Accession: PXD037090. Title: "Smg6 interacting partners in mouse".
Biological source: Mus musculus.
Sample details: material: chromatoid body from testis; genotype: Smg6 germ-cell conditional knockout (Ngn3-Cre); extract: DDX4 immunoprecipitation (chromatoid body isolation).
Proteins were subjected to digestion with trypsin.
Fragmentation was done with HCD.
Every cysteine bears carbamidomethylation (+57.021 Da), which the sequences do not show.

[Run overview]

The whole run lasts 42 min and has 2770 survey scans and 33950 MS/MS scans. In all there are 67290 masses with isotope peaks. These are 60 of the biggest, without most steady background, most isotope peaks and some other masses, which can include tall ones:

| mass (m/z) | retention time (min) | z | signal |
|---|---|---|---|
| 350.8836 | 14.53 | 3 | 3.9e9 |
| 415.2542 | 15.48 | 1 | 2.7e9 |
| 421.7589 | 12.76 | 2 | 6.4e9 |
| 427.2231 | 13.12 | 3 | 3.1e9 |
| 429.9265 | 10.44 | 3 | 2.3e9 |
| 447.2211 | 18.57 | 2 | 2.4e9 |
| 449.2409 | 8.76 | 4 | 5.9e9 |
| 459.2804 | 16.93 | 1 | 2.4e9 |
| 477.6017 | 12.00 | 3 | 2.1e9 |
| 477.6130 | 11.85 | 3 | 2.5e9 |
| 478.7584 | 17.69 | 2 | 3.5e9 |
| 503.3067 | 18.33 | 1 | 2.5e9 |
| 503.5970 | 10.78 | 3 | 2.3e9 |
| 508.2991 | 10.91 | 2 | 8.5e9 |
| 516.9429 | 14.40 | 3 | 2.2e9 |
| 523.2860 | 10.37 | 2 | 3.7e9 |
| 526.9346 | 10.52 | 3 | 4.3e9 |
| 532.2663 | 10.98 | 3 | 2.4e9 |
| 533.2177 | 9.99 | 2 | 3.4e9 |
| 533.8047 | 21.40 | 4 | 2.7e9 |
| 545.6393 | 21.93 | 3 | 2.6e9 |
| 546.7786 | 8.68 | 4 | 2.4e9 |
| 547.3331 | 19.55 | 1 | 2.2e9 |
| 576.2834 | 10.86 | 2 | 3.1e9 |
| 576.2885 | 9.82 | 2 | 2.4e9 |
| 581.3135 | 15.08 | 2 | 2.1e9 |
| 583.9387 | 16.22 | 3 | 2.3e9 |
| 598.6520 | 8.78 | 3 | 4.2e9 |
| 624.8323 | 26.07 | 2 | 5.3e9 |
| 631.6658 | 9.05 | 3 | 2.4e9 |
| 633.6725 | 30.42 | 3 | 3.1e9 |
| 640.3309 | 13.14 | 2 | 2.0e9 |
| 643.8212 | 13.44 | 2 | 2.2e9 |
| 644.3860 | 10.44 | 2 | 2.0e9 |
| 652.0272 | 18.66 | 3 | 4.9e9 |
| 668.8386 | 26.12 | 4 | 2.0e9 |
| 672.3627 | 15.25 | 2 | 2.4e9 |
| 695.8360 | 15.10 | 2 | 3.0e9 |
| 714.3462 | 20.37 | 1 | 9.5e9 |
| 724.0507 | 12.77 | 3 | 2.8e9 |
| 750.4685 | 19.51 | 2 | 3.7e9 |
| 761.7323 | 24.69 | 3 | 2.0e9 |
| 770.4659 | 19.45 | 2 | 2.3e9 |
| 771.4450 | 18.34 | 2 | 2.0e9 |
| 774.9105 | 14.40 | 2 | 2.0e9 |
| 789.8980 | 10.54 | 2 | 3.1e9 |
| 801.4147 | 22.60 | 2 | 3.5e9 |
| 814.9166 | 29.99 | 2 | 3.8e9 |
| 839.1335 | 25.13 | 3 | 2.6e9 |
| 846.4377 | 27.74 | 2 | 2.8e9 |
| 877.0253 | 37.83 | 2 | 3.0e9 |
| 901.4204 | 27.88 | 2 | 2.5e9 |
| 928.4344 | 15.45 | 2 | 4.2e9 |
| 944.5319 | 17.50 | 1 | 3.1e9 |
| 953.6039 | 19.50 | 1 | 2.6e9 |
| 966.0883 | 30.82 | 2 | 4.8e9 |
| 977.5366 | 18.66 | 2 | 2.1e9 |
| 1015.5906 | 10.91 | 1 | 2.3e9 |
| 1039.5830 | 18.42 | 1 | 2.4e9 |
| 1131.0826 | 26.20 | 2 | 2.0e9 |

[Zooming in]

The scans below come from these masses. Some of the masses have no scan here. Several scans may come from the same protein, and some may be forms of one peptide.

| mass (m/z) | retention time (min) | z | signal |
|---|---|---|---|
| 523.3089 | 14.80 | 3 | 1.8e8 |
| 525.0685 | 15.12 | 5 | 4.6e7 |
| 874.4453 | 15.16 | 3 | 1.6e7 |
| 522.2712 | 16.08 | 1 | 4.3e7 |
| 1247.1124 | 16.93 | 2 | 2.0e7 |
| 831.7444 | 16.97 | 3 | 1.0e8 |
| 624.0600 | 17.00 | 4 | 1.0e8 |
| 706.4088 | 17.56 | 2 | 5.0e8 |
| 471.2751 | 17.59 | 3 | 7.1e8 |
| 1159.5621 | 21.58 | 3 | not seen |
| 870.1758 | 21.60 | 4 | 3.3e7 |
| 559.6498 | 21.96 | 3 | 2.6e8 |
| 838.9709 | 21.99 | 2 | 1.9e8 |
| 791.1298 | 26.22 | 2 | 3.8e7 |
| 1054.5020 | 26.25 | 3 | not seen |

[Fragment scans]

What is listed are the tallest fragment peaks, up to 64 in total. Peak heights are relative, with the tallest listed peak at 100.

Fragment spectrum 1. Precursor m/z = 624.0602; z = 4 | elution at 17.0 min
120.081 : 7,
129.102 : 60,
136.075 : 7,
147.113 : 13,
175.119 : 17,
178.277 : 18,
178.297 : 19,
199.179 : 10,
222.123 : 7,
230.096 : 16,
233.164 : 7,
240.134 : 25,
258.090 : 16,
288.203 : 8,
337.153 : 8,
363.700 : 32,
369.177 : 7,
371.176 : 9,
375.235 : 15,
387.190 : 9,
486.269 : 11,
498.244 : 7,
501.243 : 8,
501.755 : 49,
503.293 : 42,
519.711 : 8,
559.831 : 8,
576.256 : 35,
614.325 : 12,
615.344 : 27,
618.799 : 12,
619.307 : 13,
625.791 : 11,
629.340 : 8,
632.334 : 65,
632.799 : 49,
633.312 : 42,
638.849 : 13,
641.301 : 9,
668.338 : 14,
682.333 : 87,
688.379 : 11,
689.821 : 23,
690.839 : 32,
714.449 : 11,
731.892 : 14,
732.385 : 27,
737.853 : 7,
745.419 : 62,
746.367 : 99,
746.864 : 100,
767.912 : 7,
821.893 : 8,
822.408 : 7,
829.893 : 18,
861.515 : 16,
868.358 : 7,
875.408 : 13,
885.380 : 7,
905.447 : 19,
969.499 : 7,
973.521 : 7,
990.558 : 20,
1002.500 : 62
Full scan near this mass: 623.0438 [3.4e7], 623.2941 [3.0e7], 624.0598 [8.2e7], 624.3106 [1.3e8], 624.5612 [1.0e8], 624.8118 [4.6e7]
What it could be:
1. LPCTCHRPELVQPCLEQSLR - almost certain, 99%
Protein: Aldo-keto reductase family 1, member C-like (Akr1cl, Q3UXL1)
Fragment annotation: 175.119 y1, 288.203 y2, 375.235 y3, 503.293 y4, 632.334 y5, 745.419 y6, 905.447 y7, 1002.500 y8, 501.755 y8²⁺, 371.176 b3, 576.256 b9²⁺, 632.799 b10²⁺, 682.333 b11²⁺, 746.367 b12²⁺, 486.269 y4-NH3, 614.325 y5-H2O, 737.853 b12-NH3²⁺, 230.096 int PC-CO, 258.090 int PC, 746.864 b12²⁺ 13C

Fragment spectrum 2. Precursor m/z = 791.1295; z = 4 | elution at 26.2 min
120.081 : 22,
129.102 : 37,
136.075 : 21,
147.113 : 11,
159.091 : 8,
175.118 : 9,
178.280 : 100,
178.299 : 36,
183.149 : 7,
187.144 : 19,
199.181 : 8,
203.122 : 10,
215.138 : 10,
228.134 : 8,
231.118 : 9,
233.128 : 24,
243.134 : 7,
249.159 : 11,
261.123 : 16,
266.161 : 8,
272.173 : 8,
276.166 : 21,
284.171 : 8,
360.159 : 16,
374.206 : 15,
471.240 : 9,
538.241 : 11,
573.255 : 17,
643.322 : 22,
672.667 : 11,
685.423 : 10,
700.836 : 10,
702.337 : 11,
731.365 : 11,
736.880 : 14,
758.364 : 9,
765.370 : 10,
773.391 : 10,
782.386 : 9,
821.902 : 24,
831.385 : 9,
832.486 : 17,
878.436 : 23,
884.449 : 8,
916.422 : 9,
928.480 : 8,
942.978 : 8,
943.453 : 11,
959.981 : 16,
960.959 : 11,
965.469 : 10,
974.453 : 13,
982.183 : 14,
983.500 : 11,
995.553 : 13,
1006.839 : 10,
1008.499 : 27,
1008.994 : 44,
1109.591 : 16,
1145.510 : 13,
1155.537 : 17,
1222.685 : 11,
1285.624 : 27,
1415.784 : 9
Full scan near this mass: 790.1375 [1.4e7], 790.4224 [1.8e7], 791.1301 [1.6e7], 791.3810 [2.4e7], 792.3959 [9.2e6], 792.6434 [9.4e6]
What it could be:
1. CKNWIEENAPYLLEDPTLCAMAEKHK isolated at M+1 - highly likely, 90%
Protein: Aldo-keto reductase family 1, member C-like (Akr1cl, Q3UXL1)
Fragment annotation: 147.113 y1, 284.171 y2, 974.453 y8, 1285.624 y11, 643.322 y11²⁺, 700.836 y12²⁺, 821.902 y14²⁺, 878.436 y15²⁺, 959.981 y16²⁺, 1008.499 y17²⁺, 672.667 y17³⁺, 702.337 b5, 831.385 b6, 1145.510 b9, 573.255 b9²⁺, 129.102 y1-H2O, 266.161 y2-H2O, 374.206 int PYL, 136.075 imm(Y), 159.091 imm(W), 1008.994 y17²⁺ 13C

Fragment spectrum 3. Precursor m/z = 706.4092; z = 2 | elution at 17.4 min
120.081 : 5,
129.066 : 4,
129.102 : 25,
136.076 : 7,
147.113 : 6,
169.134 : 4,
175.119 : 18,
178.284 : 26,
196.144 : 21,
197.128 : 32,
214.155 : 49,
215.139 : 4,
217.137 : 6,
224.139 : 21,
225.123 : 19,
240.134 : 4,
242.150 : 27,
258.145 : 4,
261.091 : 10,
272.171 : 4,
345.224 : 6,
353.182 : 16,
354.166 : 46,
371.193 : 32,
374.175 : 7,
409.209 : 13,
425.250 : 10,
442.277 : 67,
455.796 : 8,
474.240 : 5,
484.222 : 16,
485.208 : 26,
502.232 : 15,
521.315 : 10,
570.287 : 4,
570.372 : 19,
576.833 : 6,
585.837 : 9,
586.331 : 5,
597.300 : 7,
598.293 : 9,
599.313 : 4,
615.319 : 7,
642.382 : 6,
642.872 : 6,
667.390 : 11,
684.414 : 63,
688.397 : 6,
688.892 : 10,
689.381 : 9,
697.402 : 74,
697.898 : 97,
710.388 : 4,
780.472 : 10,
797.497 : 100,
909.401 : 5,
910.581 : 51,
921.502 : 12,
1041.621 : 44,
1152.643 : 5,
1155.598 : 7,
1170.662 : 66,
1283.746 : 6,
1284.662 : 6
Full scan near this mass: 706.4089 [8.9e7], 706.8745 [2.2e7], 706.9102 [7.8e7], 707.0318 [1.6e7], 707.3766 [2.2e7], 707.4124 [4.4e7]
What it could be:
1. QLEMILNKPGLR - almost certain, 99%
Protein: Aldo-keto reductase family 1, member C-like (Akr1cl, Q3UXL1)
Fragment annotation: 175.119 y1, 345.224 y3, 442.277 y4, 570.372 y5, 684.414 y6, 797.497 y7, 910.581 y8, 455.796 y8²⁺, 1041.621 y9, 521.315 y9²⁺, 1170.662 y10, 585.837 y10²⁺, 1283.746 y11, 642.382 y11²⁺, 242.150 b2, 371.193 b3, 502.232 b4, 615.319 b5, 425.250 y4-NH3, 667.390 y6-NH3, 780.472 y7-NH3, 576.833 y10-H2O²⁺, 224.139 b2-H2O, 225.123 b2-NH3, 353.182 b3-H2O, 354.166 b3-NH3, 484.222 b4-H2O, 485.208 b4-NH3, 597.300 b5-H2O, 598.293 b5-NH3, 710.388 b6-H2O, 214.155 a2, 474.240 a4, 697.402 p-H2O²⁺, 697.898 p-NH3²⁺, 261.091 int EM, 374.175 int LEM

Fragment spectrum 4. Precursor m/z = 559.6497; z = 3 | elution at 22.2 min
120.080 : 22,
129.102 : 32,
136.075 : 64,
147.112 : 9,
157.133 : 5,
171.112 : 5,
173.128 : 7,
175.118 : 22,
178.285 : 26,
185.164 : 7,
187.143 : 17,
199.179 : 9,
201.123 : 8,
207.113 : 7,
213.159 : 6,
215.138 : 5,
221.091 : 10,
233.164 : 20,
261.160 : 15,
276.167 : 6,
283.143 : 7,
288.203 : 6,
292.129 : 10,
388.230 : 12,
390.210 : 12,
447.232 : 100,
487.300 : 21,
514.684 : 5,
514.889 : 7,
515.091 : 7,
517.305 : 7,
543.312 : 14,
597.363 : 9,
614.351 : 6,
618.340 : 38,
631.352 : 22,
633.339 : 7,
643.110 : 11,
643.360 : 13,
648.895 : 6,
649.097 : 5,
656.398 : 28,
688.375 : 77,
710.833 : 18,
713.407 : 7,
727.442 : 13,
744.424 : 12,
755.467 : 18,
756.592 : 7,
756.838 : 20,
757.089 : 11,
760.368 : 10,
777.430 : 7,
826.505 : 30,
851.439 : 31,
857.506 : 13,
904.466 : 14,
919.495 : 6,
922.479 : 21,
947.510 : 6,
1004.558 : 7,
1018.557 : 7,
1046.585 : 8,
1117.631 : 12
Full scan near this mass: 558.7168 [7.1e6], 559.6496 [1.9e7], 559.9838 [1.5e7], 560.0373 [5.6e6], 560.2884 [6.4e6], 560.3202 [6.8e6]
What it could be:
1. SKDIVLVAYGALGSQR - almost certain, 99%
Protein: Aldo-keto reductase family 1, member C-like (Akr1cl, Q3UXL1)
Fragment annotation: 175.118 y1, 390.210 y3, 447.232 y4, 631.352 y6, 688.375 y7, 851.439 y8, 922.479 y9, 543.312 b5, 656.398 b6, 755.467 b7, 826.505 b8, 1046.585 b10, 1117.631 b11, 904.466 y9-H2O, 171.112 int VA, 185.164 int IV-CO, 213.159 int IV, 221.091 int YG, 292.129 int AYG, 136.075 imm(Y)

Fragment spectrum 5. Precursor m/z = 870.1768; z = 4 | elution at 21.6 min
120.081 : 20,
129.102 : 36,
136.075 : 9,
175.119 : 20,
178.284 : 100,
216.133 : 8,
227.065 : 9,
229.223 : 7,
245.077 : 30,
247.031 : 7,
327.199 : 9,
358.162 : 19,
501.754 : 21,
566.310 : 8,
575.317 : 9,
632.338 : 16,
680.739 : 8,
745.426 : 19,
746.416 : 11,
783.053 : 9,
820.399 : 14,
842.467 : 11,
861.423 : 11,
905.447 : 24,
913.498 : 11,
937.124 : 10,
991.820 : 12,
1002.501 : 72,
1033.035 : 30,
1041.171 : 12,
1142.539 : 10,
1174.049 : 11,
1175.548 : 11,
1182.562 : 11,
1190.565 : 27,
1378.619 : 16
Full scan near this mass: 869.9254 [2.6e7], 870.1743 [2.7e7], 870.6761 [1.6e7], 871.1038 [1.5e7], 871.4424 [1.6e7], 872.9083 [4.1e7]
What it could be:
1. EDIFYTSKLPCTCHRPELVQPCLEQSLR isolated at M+1 - highly likely, 90%
Protein: Aldo-keto reductase family 1, member C-like (Akr1cl, Q3UXL1)
Fragment annotation: 175.119 y1, 632.338 y5, 745.426 y6, 905.447 y7, 1002.501 y8, 501.754 y8²⁺, 1190.565 y19²⁺, 937.124 y23³⁺, 245.077 b2, 358.162 b3, 1174.049 b19²⁺, 783.053 b19³⁺, 227.065 b2-H2O, 216.133 int SK, 120.081 imm(F), 136.075 imm(Y)

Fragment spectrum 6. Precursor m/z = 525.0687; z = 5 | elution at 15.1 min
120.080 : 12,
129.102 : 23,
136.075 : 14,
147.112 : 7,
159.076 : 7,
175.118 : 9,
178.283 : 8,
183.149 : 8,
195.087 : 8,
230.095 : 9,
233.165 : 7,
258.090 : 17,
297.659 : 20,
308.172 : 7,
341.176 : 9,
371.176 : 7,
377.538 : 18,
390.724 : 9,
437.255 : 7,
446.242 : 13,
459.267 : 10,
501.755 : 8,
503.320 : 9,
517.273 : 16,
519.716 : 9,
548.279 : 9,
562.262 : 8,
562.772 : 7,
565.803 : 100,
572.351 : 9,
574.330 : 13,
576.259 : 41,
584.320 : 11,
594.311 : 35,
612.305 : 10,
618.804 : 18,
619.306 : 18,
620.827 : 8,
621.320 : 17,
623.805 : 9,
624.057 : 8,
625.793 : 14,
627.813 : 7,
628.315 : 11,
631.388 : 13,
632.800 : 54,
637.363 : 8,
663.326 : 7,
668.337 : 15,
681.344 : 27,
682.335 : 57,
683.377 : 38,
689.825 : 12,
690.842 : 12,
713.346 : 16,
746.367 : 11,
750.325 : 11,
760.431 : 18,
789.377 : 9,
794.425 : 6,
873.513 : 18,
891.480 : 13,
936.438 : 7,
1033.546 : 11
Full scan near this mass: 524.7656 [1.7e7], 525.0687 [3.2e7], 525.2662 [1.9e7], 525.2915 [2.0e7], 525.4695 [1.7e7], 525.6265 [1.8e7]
Compared with scan 1, the neutral mass is about 128.10 Da heavier. Recurring here: scan 1's b3, b9²⁺, b10²⁺, b11²⁺ and b12²⁺. Moved by the same mass, divided by the ion's charge: scan 1's y4 to 631.388 (y5 here), y5 to 760.431 (y6 here), y6 to 873.513 (y7 here), y7 to 1033.546 (y8 here), y8²⁺ to 565.803 (y9²⁺ here).
What it could be:
1. LPCTCHRPELVQPCLEQSLRK - almost certain, 99%
Protein: Aldo-keto reductase family 1, member C-like (Akr1cl, Q3UXL1)
Fragment annotation: 147.112 y1, 631.388 y5, 760.431 y6, 873.513 y7, 437.255 y7²⁺, 1033.546 y8, 517.273 y8²⁺, 565.803 y9²⁺, 377.538 y9³⁺, 371.176 b3, 576.259 b9²⁺, 632.800 b10²⁺, 682.335 b11²⁺, 746.367 b12²⁺, 129.102 y1-H2O, 620.827 y10-H2O²⁺, 621.320 y10-NH3²⁺, 183.149 a2, 230.095 int PC-CO, 258.090 int PC

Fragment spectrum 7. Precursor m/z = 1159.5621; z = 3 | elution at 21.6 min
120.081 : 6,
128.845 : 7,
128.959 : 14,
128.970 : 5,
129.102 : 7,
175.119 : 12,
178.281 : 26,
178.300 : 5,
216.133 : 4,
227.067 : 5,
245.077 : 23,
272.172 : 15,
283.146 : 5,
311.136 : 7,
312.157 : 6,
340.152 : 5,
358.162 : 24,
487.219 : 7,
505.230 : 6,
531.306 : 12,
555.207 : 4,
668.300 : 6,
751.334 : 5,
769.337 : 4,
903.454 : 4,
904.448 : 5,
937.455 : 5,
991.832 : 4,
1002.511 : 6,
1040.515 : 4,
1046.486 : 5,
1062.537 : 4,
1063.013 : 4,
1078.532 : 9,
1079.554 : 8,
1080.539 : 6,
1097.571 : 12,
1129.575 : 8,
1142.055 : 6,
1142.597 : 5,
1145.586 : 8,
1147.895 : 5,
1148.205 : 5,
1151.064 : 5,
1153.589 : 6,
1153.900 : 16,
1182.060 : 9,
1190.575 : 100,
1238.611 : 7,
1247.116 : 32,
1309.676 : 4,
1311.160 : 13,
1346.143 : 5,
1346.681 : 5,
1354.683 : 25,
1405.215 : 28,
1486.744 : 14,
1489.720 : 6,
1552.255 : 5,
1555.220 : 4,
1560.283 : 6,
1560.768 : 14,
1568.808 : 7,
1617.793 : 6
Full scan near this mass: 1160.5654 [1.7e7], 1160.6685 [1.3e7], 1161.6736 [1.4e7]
What it could be:
1. EDIFYTSKLPCTCHRPELVQPCLEQSLR - highly likely, 90%
Protein: Aldo-keto reductase family 1, member C-like (Akr1cl, Q3UXL1)
Fragment annotation: 175.119 y1, 1002.511 y8, 1568.808 y13, 1142.055 y18²⁺, 1190.575 y19²⁺, 1247.116 y20²⁺, 1311.160 y21²⁺, 1354.683 y22²⁺, 1405.215 y23²⁺, 1486.744 y24²⁺, 1560.283 y25²⁺, 1040.515 y25³⁺, 245.077 b2, 358.162 b3, 505.230 b4, 668.300 b5, 769.337 b6, 1097.571 b9, 1182.060 y19-NH3²⁺, 1238.611 y20-NH3²⁺, 1346.143 y22-NH3²⁺, 227.067 b2-H2O, 340.152 b3-H2O, 487.219 b4-H2O, 751.334 b6-H2O, 1079.554 b9-H2O, 1080.539 b9-NH3, 1153.900 p-NH3³⁺, 216.133 int SK, 120.081 imm(F)

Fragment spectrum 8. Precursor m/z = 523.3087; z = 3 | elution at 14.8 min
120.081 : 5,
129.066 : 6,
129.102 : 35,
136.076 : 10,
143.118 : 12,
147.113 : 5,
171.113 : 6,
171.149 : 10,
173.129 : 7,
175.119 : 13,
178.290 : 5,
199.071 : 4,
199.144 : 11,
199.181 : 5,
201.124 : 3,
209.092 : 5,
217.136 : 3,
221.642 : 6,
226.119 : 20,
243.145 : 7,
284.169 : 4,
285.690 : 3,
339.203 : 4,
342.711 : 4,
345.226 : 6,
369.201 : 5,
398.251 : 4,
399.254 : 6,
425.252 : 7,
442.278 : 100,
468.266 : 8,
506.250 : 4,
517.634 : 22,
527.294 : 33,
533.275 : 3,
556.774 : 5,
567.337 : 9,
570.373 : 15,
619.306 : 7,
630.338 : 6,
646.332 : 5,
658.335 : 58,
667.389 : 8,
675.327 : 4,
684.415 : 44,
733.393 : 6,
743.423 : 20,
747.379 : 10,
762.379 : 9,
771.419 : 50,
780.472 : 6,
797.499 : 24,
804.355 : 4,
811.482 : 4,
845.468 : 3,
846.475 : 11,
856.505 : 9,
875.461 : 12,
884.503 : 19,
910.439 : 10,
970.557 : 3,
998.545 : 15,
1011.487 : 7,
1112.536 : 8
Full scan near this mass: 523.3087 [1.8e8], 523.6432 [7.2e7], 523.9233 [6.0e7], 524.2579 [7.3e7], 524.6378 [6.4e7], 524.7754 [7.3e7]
Against scan 3, the neutral mass is about 156.10 Da heavier. The peaks in common include scan 3's y1, y3, y4, y5, y6 and y7. Shifted by that mass: that scan's b2 to 398.251 (b3 here), b3 to 527.294 (b4 here), b4 to 658.335 (b5 here), b5 to 771.419 (b6 here).
What it could be:
1. RQLEMILNKPGLR - almost certain, 99%
Protein: Aldo-keto reductase family 1, member C-like (Akr1cl, Q3UXL1)
Fragment annotation: 175.119 y1, 345.226 y3, 442.278 y4, 221.642 y4²⁺, 570.373 y5, 285.690 y5²⁺, 684.415 y6, 342.711 y6²⁺, 797.499 y7, 399.254 y7²⁺, 398.251 b3, 527.294 b4, 658.335 b5, 771.419 b6, 884.503 b7, 998.545 b8, 425.252 y4-NH3, 667.389 y6-NH3, 780.472 y7-NH3, 630.338 a5, 743.423 a6, 856.505 a7, 970.557 a8, 517.634 p-NH3³⁺, 143.118 int GL-CO, 171.113 int GL, 243.145 int NK
Probable co-eluting peptide: GAESITTYTFNTHK, charge 3, m/z 523.92; its peaks: 129.066 b2, 147.113 y1, 646.332 y5, 747.379 y6, 910.439 y7, 1011.487 y8, 1112.536 y9

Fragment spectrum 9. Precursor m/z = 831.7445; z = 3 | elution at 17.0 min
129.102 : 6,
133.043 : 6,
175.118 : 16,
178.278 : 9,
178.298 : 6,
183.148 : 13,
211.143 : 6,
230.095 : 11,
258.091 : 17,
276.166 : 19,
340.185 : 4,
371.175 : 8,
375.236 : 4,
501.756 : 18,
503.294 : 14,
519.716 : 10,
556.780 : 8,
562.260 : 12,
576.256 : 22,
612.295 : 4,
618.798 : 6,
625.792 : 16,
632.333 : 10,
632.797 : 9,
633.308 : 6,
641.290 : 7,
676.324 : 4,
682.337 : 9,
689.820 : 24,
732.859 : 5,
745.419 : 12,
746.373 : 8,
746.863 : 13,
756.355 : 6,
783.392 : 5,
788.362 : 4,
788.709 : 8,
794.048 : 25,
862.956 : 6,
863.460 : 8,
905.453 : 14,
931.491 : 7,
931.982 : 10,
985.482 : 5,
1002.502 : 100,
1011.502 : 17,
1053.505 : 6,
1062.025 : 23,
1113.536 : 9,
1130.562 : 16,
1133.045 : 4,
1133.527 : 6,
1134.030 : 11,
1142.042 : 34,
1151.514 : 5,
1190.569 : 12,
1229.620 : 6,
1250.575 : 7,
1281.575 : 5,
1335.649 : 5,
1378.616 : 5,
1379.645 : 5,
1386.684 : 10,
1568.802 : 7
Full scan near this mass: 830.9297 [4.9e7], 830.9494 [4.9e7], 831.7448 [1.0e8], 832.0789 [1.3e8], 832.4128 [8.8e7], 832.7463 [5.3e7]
The same neutral mass as scan 1, at another charge and at about the same time. Shared peaks include scan 1's y1, y3, y4, y5, y6, y7, y8 and y8²⁺.
What it could be:
1. LPCTCHRPELVQPCLEQSLR - almost certain, 99%
Protein: Aldo-keto reductase family 1, member C-like (Akr1cl, Q3UXL1)
Fragment annotation: 175.118 y1, 375.236 y3, 503.294 y4, 632.333 y5, 745.419 y6, 905.453 y7, 1002.502 y8, 501.756 y8²⁺, 1130.562 y9, 1229.620 y10, 1568.802 y13, 862.956 y14²⁺, 931.491 y15²⁺, 1011.502 y16²⁺, 1062.025 y17²⁺, 1142.042 y18²⁺, 1190.569 y19²⁺, 794.048 y19³⁺, 211.143 b2, 371.175 b3, 1151.514 b9, 576.256 b9²⁺, 632.797 b10²⁺, 682.337 b11²⁺, 746.373 b12²⁺, 985.482 y8-NH3, 1113.536 y9-NH3, 556.780 y9-H2O²⁺, 1053.505 y17-NH3²⁺, 1133.045 y18-H2O²⁺, 1133.527 y18-NH3²⁺, 183.148 a2, 230.095 int PC-CO, 258.091 int PC, 340.185 int PEL, 133.043 imm(C(cam)), 863.460 y14²⁺ 13C, 1134.030 y18-NH3²⁺ 13C

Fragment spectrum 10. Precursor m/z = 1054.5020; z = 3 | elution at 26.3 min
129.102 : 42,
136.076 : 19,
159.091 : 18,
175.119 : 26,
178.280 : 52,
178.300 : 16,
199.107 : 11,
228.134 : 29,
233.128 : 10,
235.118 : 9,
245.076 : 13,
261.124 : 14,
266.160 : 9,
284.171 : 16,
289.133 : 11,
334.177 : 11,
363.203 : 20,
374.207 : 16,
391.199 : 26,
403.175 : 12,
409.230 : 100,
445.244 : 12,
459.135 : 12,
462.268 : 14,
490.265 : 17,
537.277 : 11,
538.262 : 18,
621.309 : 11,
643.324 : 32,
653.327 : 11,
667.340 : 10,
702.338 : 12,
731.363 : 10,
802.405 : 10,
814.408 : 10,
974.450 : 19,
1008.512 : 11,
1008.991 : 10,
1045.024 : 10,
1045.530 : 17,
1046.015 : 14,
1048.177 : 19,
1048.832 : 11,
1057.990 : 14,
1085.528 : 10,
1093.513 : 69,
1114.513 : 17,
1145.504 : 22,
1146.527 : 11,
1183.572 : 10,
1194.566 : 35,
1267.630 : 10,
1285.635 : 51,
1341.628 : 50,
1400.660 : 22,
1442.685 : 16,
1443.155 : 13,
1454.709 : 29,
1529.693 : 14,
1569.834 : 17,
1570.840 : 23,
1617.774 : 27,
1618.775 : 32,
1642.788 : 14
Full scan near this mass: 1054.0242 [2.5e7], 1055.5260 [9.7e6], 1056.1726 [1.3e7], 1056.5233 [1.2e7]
What it could be:
1. CKNWIEENAPYLLEDPTLCAMAEKHK isolated at M+1 - highly likely, 90%
Protein: Aldo-keto reductase family 1, member C-like (Akr1cl, Q3UXL1)
Fragment annotation: 284.171 y2, 974.450 y8, 1285.635 y11, 643.324 y11²⁺, 1400.660 y12, 1529.693 y13, 1642.788 y14, 289.133 b2, 403.175 b3, 702.338 b5, 1145.504 b9, 129.102 y1-H2O, 266.160 y2-H2O, 1267.630 y11-H2O, 374.207 int PYL, 445.244 int APYL, 731.363 int PYLLED, 136.076 imm(Y), 159.091 imm(W)

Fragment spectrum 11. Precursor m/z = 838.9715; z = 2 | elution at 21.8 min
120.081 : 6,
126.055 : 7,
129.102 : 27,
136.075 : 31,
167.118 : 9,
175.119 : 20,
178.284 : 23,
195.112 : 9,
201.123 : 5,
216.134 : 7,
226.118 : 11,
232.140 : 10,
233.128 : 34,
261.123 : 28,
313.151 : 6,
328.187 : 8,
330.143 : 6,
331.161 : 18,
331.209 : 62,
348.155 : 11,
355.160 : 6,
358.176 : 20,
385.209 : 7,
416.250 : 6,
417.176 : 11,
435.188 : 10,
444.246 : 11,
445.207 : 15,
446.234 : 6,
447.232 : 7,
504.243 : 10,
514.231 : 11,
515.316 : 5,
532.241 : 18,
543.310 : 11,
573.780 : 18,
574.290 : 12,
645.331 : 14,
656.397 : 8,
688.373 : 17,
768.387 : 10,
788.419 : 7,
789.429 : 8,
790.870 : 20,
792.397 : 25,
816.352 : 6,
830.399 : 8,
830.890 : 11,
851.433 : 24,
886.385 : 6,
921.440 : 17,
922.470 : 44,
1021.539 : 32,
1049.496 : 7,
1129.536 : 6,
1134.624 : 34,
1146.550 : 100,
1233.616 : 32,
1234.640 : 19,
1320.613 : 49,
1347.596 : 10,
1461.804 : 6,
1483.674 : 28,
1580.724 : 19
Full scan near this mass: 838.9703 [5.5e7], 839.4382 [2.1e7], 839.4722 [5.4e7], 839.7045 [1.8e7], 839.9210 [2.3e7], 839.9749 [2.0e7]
Same neutral mass as scan 4, at another charge and at about the same time. The peaks in common include scan 4's b5, b6, y1, y4, y7, y8 and y9.
What it could be:
1. SKDIVLVAYGALGSQR - almost certain, 99%
Protein: Aldo-keto reductase family 1, member C-like (Akr1cl, Q3UXL1)
Fragment annotation: 175.119 y1, 447.232 y4, 688.373 y7, 851.433 y8, 922.470 y9, 1021.539 y10, 1134.624 y11, 1461.804 y14, 216.134 b2, 331.161 b3, 444.246 b4, 543.310 b5, 656.397 b6, 313.151 b3-H2O, 416.250 a4, 515.316 a5, 328.187 int DIV, 136.075 imm(Y)

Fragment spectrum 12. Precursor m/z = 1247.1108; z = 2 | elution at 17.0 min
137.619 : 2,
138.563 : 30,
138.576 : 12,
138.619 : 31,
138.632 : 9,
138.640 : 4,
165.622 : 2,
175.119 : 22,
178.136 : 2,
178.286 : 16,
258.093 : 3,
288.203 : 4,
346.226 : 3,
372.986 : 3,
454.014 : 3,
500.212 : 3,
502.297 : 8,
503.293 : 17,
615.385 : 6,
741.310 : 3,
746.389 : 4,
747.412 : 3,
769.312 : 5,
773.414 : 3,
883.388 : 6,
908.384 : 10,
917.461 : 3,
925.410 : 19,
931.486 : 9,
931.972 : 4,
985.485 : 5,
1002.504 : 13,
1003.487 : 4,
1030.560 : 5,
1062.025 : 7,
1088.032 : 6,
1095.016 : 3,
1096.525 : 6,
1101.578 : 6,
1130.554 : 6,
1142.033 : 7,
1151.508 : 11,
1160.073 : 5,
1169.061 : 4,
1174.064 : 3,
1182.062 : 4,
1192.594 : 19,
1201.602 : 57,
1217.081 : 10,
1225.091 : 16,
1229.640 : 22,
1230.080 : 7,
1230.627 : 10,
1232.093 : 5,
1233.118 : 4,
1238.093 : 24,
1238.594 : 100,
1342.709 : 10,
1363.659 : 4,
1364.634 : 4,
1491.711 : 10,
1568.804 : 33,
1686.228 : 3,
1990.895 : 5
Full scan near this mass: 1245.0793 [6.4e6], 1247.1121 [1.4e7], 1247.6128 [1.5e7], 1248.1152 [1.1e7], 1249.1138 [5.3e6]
Same neutral mass as scan 9, in a different charge state and at about the same time. Shared peaks include that scan's y4, y8, y9, y10, y13, y15²⁺, y17²⁺ and y18²⁺.
What it could be:
1. LPCTCHRPELVQPCLEQSLR - almost certain, 99%
Protein: Aldo-keto reductase family 1, member C-like (Akr1cl, Q3UXL1)
Fragment annotation: 175.119 y1, 288.203 y2, 503.293 y4, 1002.504 y8, 1130.554 y9, 1229.640 y10, 1342.709 y11, 1568.804 y13, 931.486 y15²⁺, 1062.025 y17²⁺, 1142.033 y18²⁺, 769.312 b6, 925.410 b7, 1151.508 b9, 1363.659 b11, 1491.711 b12, 985.485 y8-NH3, 1182.062 y19-NH3²⁺, 908.384 b7-NH3, 741.310 a6, 1238.093 p-H2O²⁺, 1238.594 p-NH3²⁺

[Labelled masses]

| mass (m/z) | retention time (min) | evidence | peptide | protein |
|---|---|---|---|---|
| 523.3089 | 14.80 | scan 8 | RQLEMILNKPGLR | Akr1cl |
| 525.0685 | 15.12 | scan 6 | LPCTCHRPELVQPCLEQSLRK | Akr1cl |
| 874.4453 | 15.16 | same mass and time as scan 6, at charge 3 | LPCTCHRPELVQPCLEQSLRK | Akr1cl |
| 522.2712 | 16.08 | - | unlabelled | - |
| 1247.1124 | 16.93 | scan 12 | LPCTCHRPELVQPCLEQSLR | Akr1cl |
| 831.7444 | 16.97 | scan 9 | LPCTCHRPELVQPCLEQSLR | Akr1cl |
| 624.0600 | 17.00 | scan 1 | LPCTCHRPELVQPCLEQSLR | Akr1cl |
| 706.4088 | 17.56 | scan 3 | QLEMILNKPGLR | Akr1cl |
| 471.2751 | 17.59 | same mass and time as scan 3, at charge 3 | QLEMILNKPGLR | Akr1cl |
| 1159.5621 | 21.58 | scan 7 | EDIFYTSKLPCTCHRPELVQPCLEQSLR | Akr1cl |
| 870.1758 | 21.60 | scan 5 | EDIFYTSKLPCTCHRPELVQPCLEQSLR isolated at M+1 | Akr1cl |
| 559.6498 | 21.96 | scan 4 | SKDIVLVAYGALGSQR | Akr1cl |
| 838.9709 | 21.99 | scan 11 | SKDIVLVAYGALGSQR | Akr1cl |
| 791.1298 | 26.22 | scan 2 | CKNWIEENAPYLLEDPTLCAMAEKHK isolated at M+1 | Akr1cl |
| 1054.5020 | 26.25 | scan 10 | CKNWIEENAPYLLEDPTLCAMAEKHK isolated at M+1 | Akr1cl |

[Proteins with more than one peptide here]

- Scans 1, 2, 3, 4, 5, 6, 7, 8, 9, 10, 11 and 12: 7 peptides of Aldo-keto reductase family 1, member C-like (Akr1cl, Q3UXL1). These scans cover residues 76-104, 170-182 and 207-248 of its 322 residues.